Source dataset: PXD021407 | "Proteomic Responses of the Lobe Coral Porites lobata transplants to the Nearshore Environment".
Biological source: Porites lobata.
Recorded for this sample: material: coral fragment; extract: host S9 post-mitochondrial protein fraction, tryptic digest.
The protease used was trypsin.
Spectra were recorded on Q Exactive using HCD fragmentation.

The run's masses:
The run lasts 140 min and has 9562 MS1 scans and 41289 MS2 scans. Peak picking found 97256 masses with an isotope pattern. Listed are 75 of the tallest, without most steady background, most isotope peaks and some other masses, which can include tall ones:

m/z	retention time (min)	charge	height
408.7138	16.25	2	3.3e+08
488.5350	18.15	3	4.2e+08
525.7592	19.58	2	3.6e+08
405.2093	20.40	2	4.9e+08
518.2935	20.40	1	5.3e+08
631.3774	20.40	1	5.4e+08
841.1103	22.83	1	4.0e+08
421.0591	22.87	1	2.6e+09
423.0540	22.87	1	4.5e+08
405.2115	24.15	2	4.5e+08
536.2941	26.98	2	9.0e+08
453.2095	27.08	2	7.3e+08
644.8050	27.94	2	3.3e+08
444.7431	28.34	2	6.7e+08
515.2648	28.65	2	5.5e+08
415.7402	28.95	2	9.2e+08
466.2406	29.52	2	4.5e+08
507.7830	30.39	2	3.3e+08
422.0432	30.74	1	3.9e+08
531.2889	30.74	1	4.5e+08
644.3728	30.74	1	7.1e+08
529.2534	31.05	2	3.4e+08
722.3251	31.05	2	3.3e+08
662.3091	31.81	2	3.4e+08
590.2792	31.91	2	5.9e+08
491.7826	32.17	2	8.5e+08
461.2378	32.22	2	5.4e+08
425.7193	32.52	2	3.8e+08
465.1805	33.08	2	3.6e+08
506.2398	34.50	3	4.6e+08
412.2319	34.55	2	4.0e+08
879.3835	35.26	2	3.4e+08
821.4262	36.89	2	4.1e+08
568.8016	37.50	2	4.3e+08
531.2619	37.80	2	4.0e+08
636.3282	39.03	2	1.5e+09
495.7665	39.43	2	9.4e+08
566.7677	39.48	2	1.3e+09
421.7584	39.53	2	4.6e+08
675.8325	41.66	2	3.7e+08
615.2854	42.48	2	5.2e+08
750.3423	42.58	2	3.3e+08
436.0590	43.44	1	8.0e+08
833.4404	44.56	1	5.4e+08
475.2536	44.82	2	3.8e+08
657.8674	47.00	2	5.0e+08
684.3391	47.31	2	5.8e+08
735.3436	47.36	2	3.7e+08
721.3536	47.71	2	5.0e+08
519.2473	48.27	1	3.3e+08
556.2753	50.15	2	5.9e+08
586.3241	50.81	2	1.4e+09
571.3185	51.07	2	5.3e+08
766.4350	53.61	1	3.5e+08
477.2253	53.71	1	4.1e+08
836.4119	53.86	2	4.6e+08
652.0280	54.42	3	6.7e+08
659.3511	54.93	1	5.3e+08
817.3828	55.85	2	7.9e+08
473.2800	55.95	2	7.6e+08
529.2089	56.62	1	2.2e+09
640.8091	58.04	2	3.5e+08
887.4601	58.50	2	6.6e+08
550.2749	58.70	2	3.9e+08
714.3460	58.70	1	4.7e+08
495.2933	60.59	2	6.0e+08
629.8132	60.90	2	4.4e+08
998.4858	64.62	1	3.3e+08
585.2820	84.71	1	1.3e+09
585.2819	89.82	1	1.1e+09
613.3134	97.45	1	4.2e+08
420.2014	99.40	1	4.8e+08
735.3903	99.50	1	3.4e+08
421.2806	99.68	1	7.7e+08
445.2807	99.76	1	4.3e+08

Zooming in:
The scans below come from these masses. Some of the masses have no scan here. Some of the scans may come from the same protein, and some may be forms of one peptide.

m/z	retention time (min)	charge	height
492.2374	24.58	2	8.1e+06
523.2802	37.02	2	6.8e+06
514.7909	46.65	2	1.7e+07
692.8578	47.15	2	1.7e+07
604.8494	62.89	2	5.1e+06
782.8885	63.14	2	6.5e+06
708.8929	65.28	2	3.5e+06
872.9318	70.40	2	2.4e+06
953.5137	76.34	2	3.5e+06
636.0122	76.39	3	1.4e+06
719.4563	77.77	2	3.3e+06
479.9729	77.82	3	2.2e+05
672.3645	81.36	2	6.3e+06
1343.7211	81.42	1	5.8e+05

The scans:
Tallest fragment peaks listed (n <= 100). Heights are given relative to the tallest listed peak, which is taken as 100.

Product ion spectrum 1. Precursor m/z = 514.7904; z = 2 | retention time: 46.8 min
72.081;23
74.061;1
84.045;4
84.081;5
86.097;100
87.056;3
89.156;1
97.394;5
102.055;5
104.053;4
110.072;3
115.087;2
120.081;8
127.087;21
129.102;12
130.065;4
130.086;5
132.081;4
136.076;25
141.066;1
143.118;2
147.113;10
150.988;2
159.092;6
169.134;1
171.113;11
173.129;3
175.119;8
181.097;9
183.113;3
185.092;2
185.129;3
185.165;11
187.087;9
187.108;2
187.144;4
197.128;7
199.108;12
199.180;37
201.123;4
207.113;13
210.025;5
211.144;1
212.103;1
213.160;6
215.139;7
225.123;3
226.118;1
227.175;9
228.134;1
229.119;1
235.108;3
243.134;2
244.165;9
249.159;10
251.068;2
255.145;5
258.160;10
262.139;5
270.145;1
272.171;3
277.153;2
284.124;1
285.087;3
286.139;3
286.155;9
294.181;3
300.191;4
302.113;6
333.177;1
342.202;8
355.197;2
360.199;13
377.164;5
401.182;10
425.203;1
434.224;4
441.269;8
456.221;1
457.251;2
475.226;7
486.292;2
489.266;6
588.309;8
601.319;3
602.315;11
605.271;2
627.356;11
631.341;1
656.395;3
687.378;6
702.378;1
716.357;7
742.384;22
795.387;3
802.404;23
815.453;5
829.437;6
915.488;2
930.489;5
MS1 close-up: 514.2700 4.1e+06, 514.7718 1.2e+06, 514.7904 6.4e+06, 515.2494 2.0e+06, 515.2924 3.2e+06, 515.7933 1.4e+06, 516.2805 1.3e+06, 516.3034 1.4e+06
Best match: IIDVIDGQR (99%)
Source protein: Thymidine phosphorylase (PLOB_00002788, A0ABN8N7H6)
Peak annotations:
72.081	imm. V
84.045	imm. Q-17
86.097	imm. L/I
175.119	y(1)
199.180	a(2)
227.175	b(2)
286.139	internal IDG
342.202	b(3)
360.199	y(3)
441.269	b(4)
475.226	y(4)
588.309	y(5)
687.378	y(6)
802.404	y(7)
915.488	y(8)

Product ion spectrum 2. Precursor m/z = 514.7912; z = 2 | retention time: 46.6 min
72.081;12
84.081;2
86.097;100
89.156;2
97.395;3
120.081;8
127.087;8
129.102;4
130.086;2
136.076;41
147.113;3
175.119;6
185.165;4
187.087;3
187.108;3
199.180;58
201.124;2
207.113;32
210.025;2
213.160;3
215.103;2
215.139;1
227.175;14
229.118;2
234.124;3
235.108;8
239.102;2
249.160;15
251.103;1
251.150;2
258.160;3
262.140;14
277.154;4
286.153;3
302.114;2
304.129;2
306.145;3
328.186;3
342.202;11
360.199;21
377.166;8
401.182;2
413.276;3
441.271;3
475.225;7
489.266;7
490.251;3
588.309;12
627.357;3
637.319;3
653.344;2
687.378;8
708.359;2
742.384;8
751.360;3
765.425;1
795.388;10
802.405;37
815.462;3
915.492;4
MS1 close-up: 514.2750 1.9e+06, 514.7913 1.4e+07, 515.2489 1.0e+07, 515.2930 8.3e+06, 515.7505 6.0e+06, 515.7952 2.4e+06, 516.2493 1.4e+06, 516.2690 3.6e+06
The same precursor as scan 1 and at about the same time. The peaks in common include that scan's b(4), y(1), y(3), y(4), y(5), y(6), y(7) and y(8).
Best match: IIDVIDGQR (99%)
Source protein: Thymidine phosphorylase (PLOB_00002788, A0ABN8N7H6)
Peak annotations:
72.081	imm. V
86.097	imm. L/I
175.119	y(1)
185.165	internal VI-28
187.108	internal DV-28
199.180	a(2)
201.124	internal ID-28
213.160	internal VI
215.103	internal DV
227.175	b(2)
229.118	internal ID
286.153	y(2)-17
328.186	internal IDV
342.202	b(3)
360.199	y(3)
413.276	a(4)
441.271	b(4)
475.225	y(4)
588.309	y(5)
687.378	y(6)
802.405	y(7)
915.492	y(8)

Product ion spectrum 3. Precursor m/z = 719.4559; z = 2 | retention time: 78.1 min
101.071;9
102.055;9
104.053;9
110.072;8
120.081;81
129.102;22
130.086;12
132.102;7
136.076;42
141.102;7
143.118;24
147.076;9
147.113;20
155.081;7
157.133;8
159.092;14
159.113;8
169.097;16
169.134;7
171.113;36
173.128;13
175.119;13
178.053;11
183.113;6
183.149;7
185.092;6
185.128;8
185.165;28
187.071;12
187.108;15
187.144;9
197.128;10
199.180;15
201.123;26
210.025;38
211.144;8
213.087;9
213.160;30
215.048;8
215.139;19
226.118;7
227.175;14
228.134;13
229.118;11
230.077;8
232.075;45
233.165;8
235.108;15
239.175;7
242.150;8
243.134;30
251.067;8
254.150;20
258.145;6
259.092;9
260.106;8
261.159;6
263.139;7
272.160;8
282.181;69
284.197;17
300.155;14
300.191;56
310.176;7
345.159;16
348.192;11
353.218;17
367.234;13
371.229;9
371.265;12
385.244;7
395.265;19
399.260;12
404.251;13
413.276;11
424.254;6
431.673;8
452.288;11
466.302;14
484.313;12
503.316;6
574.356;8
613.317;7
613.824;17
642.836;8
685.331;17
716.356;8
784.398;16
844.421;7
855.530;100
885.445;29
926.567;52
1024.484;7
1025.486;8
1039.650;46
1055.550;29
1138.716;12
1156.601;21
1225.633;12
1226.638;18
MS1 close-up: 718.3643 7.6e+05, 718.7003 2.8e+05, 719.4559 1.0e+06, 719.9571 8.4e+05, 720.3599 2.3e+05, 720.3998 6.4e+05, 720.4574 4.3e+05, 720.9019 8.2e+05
Best match: VSLVLAPALAVSGIK (99%)
Source protein: Thymidine phosphorylase (PLOB_00002788, A0ABN8N7H6)
Peak annotations:
129.102	y(1)-18
130.086	y(1)-17
147.113	y(1)
159.113	a(2)
169.097	b(2)-18
187.108	b(2)
258.145	internal AVS
282.181	b(3)-18
300.191	b(3)
353.218	internal LAPA
371.229	y(8)-17^2
371.265	a(4)
399.260	b(4)
404.251	y(4)
413.276	internal SLVL
452.288	internal PALAV
503.316	y(5)
574.356	y(6)
855.530	y(9)
926.567	y(10)
1039.650	y(11)
1138.716	y(12)
Likely interfering peptide: VALTGLTVAEYFR, 2+, precursor 720.40. Ions: b(2) 171.113, y(1) 175.119, b(3) 284.197, b(4) 385.244, y(5) 685.331, y(6) 784.398, y(7) 885.445, y(9) 1055.550, y(10) 1156.601

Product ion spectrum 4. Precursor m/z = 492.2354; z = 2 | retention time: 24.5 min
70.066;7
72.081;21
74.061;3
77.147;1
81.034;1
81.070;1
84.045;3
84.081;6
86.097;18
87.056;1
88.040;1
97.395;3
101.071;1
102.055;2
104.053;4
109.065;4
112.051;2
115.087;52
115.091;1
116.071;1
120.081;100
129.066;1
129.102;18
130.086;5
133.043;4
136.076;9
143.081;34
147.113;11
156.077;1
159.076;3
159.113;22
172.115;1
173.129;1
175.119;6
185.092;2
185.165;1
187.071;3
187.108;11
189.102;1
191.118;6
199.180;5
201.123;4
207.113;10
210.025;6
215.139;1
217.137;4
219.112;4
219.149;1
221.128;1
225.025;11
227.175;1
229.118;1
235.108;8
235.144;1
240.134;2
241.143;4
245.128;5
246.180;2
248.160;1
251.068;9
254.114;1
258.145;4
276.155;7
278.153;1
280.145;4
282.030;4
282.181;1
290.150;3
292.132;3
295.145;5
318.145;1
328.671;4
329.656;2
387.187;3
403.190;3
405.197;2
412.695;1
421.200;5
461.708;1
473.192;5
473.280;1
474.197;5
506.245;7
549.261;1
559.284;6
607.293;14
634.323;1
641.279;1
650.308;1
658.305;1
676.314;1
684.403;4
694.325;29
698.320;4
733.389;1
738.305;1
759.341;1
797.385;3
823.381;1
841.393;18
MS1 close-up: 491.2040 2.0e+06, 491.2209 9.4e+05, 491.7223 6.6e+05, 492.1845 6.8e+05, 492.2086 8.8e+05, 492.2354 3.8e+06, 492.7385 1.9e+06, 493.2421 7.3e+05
Best match: AAFSTTEEK (90%)
Source protein: Thymidine phosphorylase (PLOB_00002788, A0ABN8N7H6)
Peak annotations:
74.061	imm. T
84.045	imm. E-18
84.081	imm. K-17
102.055	imm. E
115.087	a(2)
120.081	imm. F
129.102	y(1)-18
130.086	y(1)-17
143.081	b(2)
147.113	y(1)
191.118	internal AF-28
207.113	internal FS-28
219.112	internal AF
235.108	internal FS
258.145	y(2)-18
276.155	y(2)
290.150	b(3)
295.145	y(5)-18^2
387.187	y(3)-18
405.197	y(3)
421.200	y(7)^2
506.245	y(4)
607.293	y(5)
676.314	y(6)-18
694.325	y(6)
823.381	y(7)-18
841.393	y(7)

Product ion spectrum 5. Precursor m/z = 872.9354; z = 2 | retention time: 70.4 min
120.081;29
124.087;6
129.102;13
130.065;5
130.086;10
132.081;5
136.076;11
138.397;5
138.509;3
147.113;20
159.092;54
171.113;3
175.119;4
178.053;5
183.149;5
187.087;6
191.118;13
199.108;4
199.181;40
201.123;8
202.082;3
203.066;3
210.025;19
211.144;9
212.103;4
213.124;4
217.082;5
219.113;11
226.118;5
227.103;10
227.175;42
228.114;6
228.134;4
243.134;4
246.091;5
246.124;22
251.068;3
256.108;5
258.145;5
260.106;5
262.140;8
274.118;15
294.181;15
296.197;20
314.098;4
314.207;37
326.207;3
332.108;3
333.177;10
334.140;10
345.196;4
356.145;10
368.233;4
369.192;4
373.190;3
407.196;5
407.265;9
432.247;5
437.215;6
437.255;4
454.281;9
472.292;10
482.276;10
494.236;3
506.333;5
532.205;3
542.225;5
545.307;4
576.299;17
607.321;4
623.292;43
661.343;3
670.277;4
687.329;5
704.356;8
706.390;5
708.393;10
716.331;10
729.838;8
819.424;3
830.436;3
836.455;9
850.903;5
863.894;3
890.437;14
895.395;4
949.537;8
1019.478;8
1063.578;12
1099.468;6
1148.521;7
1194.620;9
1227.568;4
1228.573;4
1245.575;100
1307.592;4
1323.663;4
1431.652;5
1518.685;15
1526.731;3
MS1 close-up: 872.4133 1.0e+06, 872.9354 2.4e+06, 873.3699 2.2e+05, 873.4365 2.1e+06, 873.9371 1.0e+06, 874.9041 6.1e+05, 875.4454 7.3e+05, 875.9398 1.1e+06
Best match: ILSWPEEWQGSVADK (99%)
Source protein: Thymidine phosphorylase (PLOB_00002788, A0ABN8N7H6)
Peak annotations:
129.102	y(1)-18
130.086	y(1)-17
147.113	y(1)
159.092	imm. W
171.113	internal VA
199.108	internal PE-28
199.181	a(2)
201.123	internal LS
227.103	internal PE
227.175	b(2)
246.124	internal SW-28
256.108	internal SW-18
258.145	internal SVA
262.140	y(2)
274.118	internal SW
296.197	b(3)-18
314.207	b(3)
333.177	y(3)
356.145	internal PEE
432.247	y(4)
482.276	b(4)-18
542.225	internal WPEE
576.299	y(6)
623.292	y(11)^2
687.329	y(7)-17
704.356	y(7)
716.331	y(12)^2
890.437	y(8)
1019.478	y(9)
1148.521	y(10)
1227.568	y(11)-18
1228.573	y(11)-18 13C
1245.575	y(11)
1431.652	y(12)
1518.685	y(13)

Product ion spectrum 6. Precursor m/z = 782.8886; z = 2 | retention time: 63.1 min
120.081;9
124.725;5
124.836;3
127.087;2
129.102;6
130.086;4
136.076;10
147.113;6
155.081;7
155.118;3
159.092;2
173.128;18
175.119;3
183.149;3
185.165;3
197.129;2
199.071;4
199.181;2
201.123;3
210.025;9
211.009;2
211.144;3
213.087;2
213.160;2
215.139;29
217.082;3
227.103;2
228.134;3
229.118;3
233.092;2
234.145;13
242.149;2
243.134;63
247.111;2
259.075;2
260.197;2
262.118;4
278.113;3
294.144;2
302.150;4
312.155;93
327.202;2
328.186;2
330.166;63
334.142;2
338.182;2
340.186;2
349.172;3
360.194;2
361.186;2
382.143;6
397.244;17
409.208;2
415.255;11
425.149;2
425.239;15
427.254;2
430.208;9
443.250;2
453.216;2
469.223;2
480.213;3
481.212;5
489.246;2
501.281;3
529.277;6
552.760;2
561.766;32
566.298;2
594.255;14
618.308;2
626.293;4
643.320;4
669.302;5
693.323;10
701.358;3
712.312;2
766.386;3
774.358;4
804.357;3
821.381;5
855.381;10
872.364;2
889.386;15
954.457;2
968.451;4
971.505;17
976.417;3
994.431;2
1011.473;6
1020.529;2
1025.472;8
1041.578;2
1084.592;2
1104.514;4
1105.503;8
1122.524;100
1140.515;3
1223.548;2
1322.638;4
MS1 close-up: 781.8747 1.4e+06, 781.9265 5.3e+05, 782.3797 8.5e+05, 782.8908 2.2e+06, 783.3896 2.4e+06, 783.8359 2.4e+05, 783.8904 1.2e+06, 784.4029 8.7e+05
Best match: LESIPGFQVNMDSK (99%)
Source protein: Thymidine phosphorylase (PLOB_00002788, A0ABN8N7H6)
Peak annotations:
120.081	imm. F
127.087	internal PG-28
129.102	y(1)-18
130.086	y(1)-17
147.113	y(1)
155.081	internal PG
173.128	internal SI-28
183.149	internal IP-28
199.071	internal ES-18
201.123	internal SI
211.144	internal IP
215.139	a(2)
217.082	internal ES
228.134	internal QV
234.145	y(2)
243.134	b(2)
302.150	internal PGF
312.155	b(3)-18
330.166	b(3)
349.172	y(3)
415.255	a(4)
425.239	b(4)-18
430.208	internal PGFQ
443.250	b(4)
480.213	y(4)
489.246	internal FQVN
529.277	internal PGFQV
552.760	y(10)-18^2
561.766	y(10)^2
594.255	y(5)
618.308	y(11)^2
643.320	internal PGFQVN
693.323	y(6)
804.357	y(7)-17
821.381	y(7)
968.451	y(8)
1025.472	y(9)
1104.514	y(10)-18
1105.503	y(10)-17
1122.524	y(10)
1322.638	y(12)

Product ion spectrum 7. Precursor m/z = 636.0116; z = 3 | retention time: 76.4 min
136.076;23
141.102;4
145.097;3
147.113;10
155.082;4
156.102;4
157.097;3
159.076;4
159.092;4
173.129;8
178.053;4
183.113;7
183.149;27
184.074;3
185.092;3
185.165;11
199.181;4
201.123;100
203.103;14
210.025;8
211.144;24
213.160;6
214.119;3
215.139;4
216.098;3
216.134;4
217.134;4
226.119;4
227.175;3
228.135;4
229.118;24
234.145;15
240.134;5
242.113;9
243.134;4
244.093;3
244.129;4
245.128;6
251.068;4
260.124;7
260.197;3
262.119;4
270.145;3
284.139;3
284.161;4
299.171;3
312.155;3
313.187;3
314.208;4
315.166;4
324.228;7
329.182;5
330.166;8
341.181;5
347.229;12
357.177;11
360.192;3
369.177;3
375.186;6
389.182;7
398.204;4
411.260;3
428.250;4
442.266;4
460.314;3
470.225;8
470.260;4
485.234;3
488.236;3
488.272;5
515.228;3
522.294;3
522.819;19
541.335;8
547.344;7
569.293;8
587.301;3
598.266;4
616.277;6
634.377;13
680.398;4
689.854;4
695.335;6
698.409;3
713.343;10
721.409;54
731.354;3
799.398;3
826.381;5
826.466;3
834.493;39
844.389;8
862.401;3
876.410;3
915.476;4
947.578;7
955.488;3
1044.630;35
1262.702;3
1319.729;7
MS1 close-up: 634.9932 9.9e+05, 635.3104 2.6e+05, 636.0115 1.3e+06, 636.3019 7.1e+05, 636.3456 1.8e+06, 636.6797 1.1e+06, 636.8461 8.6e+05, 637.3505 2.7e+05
Best match: DITGTVGSMPLISSSIISK (99%)
Source protein: Thymidine phosphorylase (PLOB_00002788, A0ABN8N7H6)
Peak annotations:
147.113	y(1)
157.097	internal VG
159.076	internal TG
183.149	internal PL-28
199.181	internal LI-28
201.123	a(2)
211.144	internal PL
215.139	internal IT
216.134	y(2)-18
226.119	internal VGS-18
227.175	internal LI
229.118	b(2)
234.145	y(2)
242.113	internal TGT-18
244.129	internal VGS
260.124	internal TGT
312.155	b(3)-18
314.208	internal LIS
315.166	internal GTVG
324.228	internal PLI
330.166	b(3)
347.229	y(3)
369.177	b(4)-18
375.186	internal ISSS
411.260	internal PLIS
460.314	y(4)
470.225	b(5)-18
488.236	b(5)
522.819	y(10)^2
547.344	y(5)
569.293	b(6)-18
587.301	b(6)
634.377	y(6)
713.343	b(8)-18
721.409	y(7)
731.354	b(8)
834.493	y(8)
844.389	b(9)-18
862.401	b(9)
947.578	y(9)
1044.630	y(10)
1262.702	y(12)
1319.729	y(13)

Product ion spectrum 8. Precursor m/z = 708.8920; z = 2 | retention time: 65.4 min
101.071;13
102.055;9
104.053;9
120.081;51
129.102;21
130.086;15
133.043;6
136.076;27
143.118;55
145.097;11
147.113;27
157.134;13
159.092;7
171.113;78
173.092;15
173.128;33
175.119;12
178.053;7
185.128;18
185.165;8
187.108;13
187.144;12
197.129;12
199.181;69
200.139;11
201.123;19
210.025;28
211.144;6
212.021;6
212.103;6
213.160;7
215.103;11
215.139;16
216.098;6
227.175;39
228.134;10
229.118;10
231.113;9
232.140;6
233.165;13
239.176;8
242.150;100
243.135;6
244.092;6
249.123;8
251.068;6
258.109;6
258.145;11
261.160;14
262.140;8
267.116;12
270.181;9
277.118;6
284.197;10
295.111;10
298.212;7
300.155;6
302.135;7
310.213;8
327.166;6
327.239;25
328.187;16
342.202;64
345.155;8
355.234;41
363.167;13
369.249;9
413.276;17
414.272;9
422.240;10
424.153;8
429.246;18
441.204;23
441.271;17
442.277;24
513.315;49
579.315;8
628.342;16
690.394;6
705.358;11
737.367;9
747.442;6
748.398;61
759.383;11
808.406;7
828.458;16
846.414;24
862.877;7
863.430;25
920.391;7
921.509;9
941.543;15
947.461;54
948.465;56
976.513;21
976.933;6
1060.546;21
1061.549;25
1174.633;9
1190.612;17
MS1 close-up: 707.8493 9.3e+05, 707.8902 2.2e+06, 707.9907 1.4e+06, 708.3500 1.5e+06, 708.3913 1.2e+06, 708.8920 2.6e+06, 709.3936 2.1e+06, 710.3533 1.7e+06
Best match: AVALITSMDAPLGR via the M+2 peak (99%)
Source protein: Thymidine phosphorylase (PLOB_00002788, A0ABN8N7H6)
Peak annotations:
104.053	imm. M
143.118	a(2)
171.113	b(2)
175.119	y(1)
232.140	y(2)
242.150	b(3)
284.197	internal VAL
298.212	internal ALI
327.239	a(4)
355.234	b(4)
442.277	y(4)
513.315	y(5)
628.342	y(6)
759.383	y(7)
846.414	y(8)
947.461	y(9)
948.465	y(9) 13C
1060.546	y(10)
1061.549	y(10) 13C

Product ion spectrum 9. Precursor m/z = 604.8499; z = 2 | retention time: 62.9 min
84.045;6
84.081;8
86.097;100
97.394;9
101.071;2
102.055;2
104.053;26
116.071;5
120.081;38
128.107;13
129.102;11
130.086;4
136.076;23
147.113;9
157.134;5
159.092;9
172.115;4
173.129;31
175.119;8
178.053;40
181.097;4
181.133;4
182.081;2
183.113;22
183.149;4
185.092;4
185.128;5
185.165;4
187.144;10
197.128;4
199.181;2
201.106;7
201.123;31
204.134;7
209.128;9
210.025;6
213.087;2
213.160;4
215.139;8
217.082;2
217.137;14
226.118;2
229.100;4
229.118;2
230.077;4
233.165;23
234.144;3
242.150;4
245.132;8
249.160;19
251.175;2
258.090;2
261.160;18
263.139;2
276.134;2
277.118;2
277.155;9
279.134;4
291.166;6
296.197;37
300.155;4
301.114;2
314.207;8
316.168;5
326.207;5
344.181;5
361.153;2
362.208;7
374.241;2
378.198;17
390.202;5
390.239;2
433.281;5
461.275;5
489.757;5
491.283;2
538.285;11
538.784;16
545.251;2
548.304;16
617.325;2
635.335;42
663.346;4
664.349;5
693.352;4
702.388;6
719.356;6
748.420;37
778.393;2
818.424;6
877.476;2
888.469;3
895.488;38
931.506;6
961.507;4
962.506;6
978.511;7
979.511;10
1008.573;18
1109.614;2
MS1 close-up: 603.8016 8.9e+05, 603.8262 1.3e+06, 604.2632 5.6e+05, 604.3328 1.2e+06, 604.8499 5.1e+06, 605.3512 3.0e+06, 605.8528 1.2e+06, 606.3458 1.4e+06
Best match: VTLFISGISGSK (99%)
Source protein: SH3 domain-binding glutamic acid-rich-like protein (PLOB_00000516, A0ABN8MSI1)
Peak annotations:
84.081	imm. K-17
86.097	imm. L/I
120.081	imm. F
129.102	y(1)-18
130.086	y(1)-17
147.113	y(1)
173.129	a(2)
183.113	b(2)-18
187.144	internal TL-28
197.128	internal TL-18
201.123	b(2)
215.139	internal TL
233.165	internal LF-28
234.144	y(2)
261.160	internal LF
291.166	y(3)
296.197	b(3)-18
314.207	b(3)
362.208	internal TLF
374.241	internal LFI
378.198	y(4)
433.281	a(4)
461.275	b(4)
491.283	y(5)
548.304	y(6)
617.325	y(7)-18
635.335	y(7)
748.420	y(8)
877.476	y(9)-18
895.488	y(9)
1008.573	y(10)
1109.614	y(11)

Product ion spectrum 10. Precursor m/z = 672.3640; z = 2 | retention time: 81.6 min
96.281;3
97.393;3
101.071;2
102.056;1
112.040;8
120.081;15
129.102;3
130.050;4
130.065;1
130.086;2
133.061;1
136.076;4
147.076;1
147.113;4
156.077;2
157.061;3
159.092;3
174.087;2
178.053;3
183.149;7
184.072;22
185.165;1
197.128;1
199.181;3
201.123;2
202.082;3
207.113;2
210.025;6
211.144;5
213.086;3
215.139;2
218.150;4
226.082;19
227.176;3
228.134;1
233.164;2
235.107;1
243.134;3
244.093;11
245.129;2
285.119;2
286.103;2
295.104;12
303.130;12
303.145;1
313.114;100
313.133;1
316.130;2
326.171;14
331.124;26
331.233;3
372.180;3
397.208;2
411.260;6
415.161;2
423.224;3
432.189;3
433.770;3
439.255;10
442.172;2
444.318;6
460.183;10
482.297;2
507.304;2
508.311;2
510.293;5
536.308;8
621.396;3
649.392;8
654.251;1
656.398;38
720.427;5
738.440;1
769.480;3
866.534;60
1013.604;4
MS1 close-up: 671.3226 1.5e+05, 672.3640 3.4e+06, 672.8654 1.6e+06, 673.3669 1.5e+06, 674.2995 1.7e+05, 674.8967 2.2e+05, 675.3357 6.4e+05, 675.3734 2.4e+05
Best match: (ac)-SNSFPIPDLIAK (99%)
Source protein: Thymidine phosphorylase (PLOB_00002788, A0ABN8N7H6)
Peak annotations:
102.056	a(1)
120.081	imm. F
129.102	y(1)-18
130.050	b(1)
130.086	y(1)-17
147.113	y(1)
174.087	internal NS-28
183.149	internal PI-28
184.072	internal NS-18
199.181	internal LI-28
201.123	y(2)-17
202.082	internal NS
207.113	internal SF-28
211.144	internal PI
213.086	internal PD
218.150	y(2)
226.082	b(2)-18
227.176	internal LI
235.107	internal SF
244.093	b(2)
245.129	internal FP
303.130	a(3)
313.114	b(3)-18
326.171	internal IPD
331.124	b(3)
331.233	y(3)
423.224	internal PIPD
433.770	y(8)^2
439.255	internal IPDL
444.318	y(4)
460.183	b(4)-18
507.304	y(9)^2
510.293	internal PDLIA
536.308	internal PIPDL
649.392	internal PIPDLI
656.398	y(6)
769.480	y(7)
866.534	y(8)
1013.604	y(9)

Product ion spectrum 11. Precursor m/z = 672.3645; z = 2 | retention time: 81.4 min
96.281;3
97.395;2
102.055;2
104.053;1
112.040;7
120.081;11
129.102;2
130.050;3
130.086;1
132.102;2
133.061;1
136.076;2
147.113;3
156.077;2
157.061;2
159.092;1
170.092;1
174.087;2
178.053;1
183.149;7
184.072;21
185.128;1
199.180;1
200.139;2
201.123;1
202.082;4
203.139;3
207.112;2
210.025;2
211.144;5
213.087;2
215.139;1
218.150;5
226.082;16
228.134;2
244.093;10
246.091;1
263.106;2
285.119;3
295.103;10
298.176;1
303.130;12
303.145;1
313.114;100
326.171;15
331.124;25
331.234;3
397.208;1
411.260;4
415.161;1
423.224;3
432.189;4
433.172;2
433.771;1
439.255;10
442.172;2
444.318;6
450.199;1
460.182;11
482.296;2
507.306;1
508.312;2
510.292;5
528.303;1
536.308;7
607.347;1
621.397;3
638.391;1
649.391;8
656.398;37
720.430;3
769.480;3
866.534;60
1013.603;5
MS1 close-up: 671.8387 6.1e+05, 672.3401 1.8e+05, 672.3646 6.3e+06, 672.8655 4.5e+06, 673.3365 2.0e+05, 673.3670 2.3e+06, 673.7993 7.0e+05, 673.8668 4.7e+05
The same precursor as scan 10 and at about the same time. Recurring here: scan 10's y(3), y(4), y(6), y(7), y(8), y(8)^2, y(9) and y(9)^2.
Best match: (ac)-SNSFPIPDLIAK (99%)
Source protein: Thymidine phosphorylase (PLOB_00002788, A0ABN8N7H6)
Peak annotations:
102.055	a(1)
120.081	imm. F
129.102	y(1)-18
130.050	b(1)
130.086	y(1)-17
147.113	y(1)
174.087	internal NS-28
183.149	internal PI-28
184.072	internal NS-18
185.128	internal IA
200.139	y(2)-18
201.123	y(2)-17
202.082	internal NS
211.144	internal PI
213.087	internal PD
218.150	y(2)
226.082	b(2)-18
244.093	b(2)
303.130	a(3)
313.114	b(3)-18
326.171	internal IPD
331.124	b(3)
331.234	y(3)
423.224	internal PIPD
433.771	y(8)^2
439.255	internal IPDL
444.318	y(4)
460.182	b(4)-18
507.306	y(9)^2
510.292	internal PDLIA
536.308	internal PIPDL
638.391	y(6)-18
649.391	internal PIPDLI
656.398	y(6)
769.480	y(7)
866.534	y(8)
1013.603	y(9)

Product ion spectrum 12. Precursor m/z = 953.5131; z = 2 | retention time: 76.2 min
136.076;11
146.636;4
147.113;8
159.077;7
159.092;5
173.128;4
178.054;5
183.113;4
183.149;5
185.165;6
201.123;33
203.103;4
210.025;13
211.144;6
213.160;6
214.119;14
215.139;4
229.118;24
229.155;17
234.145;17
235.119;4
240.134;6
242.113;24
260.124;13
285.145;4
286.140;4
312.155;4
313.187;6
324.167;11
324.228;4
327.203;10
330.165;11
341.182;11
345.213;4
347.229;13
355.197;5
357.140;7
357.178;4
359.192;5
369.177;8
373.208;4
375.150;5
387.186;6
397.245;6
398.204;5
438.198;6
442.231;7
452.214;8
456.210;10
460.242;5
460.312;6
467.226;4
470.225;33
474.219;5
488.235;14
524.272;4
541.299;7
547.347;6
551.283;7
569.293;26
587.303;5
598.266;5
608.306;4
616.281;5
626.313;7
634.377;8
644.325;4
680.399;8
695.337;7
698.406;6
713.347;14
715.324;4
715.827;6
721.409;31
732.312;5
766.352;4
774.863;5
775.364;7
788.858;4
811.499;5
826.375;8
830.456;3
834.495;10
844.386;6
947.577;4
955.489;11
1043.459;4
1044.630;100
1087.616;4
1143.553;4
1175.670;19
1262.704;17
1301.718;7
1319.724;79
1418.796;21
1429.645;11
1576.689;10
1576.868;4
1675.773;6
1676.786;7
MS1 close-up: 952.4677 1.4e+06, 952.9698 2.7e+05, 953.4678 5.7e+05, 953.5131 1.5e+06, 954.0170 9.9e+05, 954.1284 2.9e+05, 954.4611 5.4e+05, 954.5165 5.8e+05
Same neutral mass as scan 7, in a different charge state and at about the same time. Recurring here: scan 7's y(5), y(6), y(7), y(8), y(9), y(10), y(12) and y(13).
Best match: DITGTVGSMPLISSSIISK (99%)
Source protein: Thymidine phosphorylase (PLOB_00002788, A0ABN8N7H6)
Peak annotations:
147.113	y(1)
159.077	internal TG
183.149	internal PL-28
201.123	a(2)
211.144	internal PL
215.139	internal IT
229.118	b(2)
234.145	y(2)
242.113	internal TGT-18
260.124	internal TGT
312.155	b(3)-18
324.228	internal PLI
330.165	b(3)
347.229	y(3)
359.192	a(4)
369.177	b(4)-18
373.208	internal ITGT
387.186	b(4)
460.242	a(5)
460.312	y(4)
470.225	b(5)-18
488.235	b(5)
547.347	y(5)
569.293	b(6)-18
587.303	b(6)
626.313	b(7)-18
634.377	y(6)
644.325	b(7)
713.347	b(8)-18
721.409	y(7)
830.456	y(17)-18^2
834.495	y(8)
844.386	b(9)-18
947.577	y(9)
1044.630	y(10)
1175.670	y(11)
1262.704	y(12)
1301.718	y(13)-18
1319.724	y(13)
1418.796	y(14)
1576.868	y(16)

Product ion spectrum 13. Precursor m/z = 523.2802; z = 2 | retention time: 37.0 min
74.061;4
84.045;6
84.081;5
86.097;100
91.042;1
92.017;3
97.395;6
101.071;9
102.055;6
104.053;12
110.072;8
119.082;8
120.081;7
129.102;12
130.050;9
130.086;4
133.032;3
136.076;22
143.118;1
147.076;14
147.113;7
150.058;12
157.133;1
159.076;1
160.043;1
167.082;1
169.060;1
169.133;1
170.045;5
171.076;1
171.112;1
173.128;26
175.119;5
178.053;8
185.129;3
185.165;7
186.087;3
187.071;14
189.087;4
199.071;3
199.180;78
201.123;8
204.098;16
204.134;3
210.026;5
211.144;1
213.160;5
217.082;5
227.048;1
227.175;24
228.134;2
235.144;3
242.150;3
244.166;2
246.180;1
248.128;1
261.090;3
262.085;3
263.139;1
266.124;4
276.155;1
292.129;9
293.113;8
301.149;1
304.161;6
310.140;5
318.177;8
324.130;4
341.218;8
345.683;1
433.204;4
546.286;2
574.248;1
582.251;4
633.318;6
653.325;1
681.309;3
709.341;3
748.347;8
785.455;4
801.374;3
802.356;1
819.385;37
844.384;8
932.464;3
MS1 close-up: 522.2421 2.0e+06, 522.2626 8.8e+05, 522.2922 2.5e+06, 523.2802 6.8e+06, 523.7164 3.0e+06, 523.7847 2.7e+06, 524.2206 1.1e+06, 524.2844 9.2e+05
Best match: LIADSLDNGK (99%)
Source protein: Thymidine phosphorylase (PLOB_00002788, A0ABN8N7H6)
Peak annotations:
84.081	imm. K-17
86.097	imm. L/I
129.102	y(1)-18
130.086	y(1)-17
147.113	y(1)
157.133	internal IA-28
159.076	internal AD-28
173.128	internal SL-28
185.129	internal IA
187.071	internal AD
199.180	a(2)
201.123	internal SL
204.134	y(2)
227.175	b(2)
301.149	y(3)-17
318.177	y(3)
433.204	y(4)
546.286	y(5)
633.318	y(6)
748.347	y(7)
801.374	y(8)-18
802.356	y(8)-17
819.385	y(8)
932.464	y(9)

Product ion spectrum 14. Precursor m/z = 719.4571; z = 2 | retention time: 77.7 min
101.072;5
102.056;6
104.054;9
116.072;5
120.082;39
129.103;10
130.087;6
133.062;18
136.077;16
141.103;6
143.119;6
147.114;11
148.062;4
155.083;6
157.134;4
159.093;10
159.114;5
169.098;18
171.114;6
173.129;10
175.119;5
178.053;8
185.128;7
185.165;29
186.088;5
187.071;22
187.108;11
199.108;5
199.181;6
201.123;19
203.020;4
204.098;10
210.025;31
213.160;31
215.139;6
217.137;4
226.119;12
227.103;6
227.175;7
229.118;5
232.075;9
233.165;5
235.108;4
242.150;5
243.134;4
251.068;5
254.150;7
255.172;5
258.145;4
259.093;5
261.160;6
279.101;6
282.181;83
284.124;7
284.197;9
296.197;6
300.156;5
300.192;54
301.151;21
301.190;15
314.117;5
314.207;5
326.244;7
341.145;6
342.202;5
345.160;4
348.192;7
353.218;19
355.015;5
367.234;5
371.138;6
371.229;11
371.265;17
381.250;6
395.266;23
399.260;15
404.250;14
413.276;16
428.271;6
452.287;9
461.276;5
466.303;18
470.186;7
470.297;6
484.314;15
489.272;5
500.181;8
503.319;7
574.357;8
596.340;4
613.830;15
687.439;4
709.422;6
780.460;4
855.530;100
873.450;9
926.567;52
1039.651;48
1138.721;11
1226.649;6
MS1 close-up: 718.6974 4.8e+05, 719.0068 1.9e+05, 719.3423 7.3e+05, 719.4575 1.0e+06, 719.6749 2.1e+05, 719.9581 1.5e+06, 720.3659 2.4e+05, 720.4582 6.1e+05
Same precursor as scan 3 and at about the same time. Recurring here: that scan's y(1), y(4), y(5), y(6), y(9), y(10), y(11) and y(12).
Best match: VSLVLAPALAVSGIK (99%)
Source protein: Thymidine phosphorylase (PLOB_00002788, A0ABN8N7H6)
Peak annotations:
129.103	y(1)-18
130.087	y(1)-17
147.114	y(1)
159.114	a(2)
169.098	b(2)-18
187.108	b(2)
258.145	internal AVS
282.181	b(3)-18
284.197	internal VLA
300.192	b(3)
326.244	internal LVL
353.218	internal LAPA
371.229	y(8)-17^2
371.265	a(4)
381.250	b(4)-18
399.260	b(4)
404.250	y(4)
413.276	internal SLVL
428.271	y(9)^2
452.287	internal PALAV
503.319	y(5)
574.357	y(6)
687.439	y(7)
855.530	y(9)
926.567	y(10)
1039.651	y(11)
1138.721	y(12)

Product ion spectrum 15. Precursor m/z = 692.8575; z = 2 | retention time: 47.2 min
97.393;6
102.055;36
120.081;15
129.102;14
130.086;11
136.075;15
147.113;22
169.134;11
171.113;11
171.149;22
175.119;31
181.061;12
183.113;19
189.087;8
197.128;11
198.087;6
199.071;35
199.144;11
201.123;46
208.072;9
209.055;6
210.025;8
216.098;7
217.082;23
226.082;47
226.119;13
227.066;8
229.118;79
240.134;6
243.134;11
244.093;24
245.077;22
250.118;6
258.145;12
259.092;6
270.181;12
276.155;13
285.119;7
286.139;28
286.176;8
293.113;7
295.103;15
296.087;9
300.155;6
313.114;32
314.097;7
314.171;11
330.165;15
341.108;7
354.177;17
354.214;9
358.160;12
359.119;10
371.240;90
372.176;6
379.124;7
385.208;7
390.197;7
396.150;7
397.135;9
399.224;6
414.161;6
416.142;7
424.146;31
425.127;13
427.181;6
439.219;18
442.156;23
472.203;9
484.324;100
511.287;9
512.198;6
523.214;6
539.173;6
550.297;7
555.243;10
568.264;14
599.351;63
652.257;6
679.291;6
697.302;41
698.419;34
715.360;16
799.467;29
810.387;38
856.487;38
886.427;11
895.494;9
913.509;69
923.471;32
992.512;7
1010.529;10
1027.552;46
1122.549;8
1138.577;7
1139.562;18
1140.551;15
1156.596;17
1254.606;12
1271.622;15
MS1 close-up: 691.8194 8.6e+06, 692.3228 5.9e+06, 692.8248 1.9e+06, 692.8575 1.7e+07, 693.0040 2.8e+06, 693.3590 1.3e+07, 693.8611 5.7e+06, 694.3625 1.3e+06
Best match: IDENGGTVDLPVR (99%)
Source protein: Thymidine phosphorylase (PLOB_00002788, A0ABN8N7H6)
Peak annotations:
102.055	imm. E
169.134	internal PV-28
175.119	y(1)
197.128	internal PV
198.087	internal GGT-18
201.123	a(2)
216.098	internal GGT
217.082	internal DE-28
226.082	internal EN-18
227.066	internal DE-18
229.118	b(2)
240.134	internal GTV-18
244.093	internal EN
245.077	internal DE
258.145	internal GTV
330.165	a(3)
341.108	internal DEN-18
354.214	y(3)-17
358.160	b(3)
359.119	internal DEN
371.240	y(3)
416.142	internal DENG
472.203	b(4)
484.324	y(4)
512.198	b(5)-17
599.351	y(5)
698.419	y(6)
799.467	y(7)
856.487	y(8)
895.494	y(9)-18
913.509	y(9)
1010.529	y(10)-17
1027.552	y(10)
1138.577	y(11)-18
1139.562	y(11)-17
1156.596	y(11)
1254.606	y(12)-17
1271.622	y(12)

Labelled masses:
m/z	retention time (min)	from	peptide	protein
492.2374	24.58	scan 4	AAFSTTEEK	Thymidine phosphorylase (A0ABN8N7H6)
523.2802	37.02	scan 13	LIADSLDNGK	Thymidine phosphorylase (A0ABN8N7H6)
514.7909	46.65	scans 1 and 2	IIDVIDGQR	Thymidine phosphorylase (A0ABN8N7H6)
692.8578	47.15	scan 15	IDENGGTVDLPVR	Thymidine phosphorylase (A0ABN8N7H6)
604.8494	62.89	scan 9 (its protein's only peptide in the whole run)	VTLFISGISGSK	SH3 domain-binding glutamic acid-rich-like protein (A0ABN8MSI1) (rests on one peptide)
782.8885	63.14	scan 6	LESIPGFQVNMDSK	Thymidine phosphorylase (A0ABN8N7H6)
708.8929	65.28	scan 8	AVALITSMDAPLGR via the M+2 peak	Thymidine phosphorylase (A0ABN8N7H6)
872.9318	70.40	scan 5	ILSWPEEWQGSVADK	Thymidine phosphorylase (A0ABN8N7H6)
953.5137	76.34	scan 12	DITGTVGSMPLISSSIISK	Thymidine phosphorylase (A0ABN8N7H6)
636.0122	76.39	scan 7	DITGTVGSMPLISSSIISK	Thymidine phosphorylase (A0ABN8N7H6)
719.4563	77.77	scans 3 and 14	VSLVLAPALAVSGIK	Thymidine phosphorylase (A0ABN8N7H6)
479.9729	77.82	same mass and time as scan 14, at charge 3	VSLVLAPALAVSGIK	Thymidine phosphorylase (A0ABN8N7H6)
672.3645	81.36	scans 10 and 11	(ac)-SNSFPIPDLIAK	Thymidine phosphorylase (A0ABN8N7H6)
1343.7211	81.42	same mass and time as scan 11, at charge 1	(ac)-SNSFPIPDLIAK	Thymidine phosphorylase (A0ABN8N7H6)

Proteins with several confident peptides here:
- Scans 1, 2, 3, 4, 5, 6, 7, 8, 10, 11, 12, 13, 14 and 15: 10 peptides of Thymidine phosphorylase (PLOB_00002788, A0ABN8N7H6). These scans cover residues 2-13, 72-86, 96-110, 129-142, 174-192, 210-218, 237-250, 300-309, 430-442 and 445-453 of its 461 residues.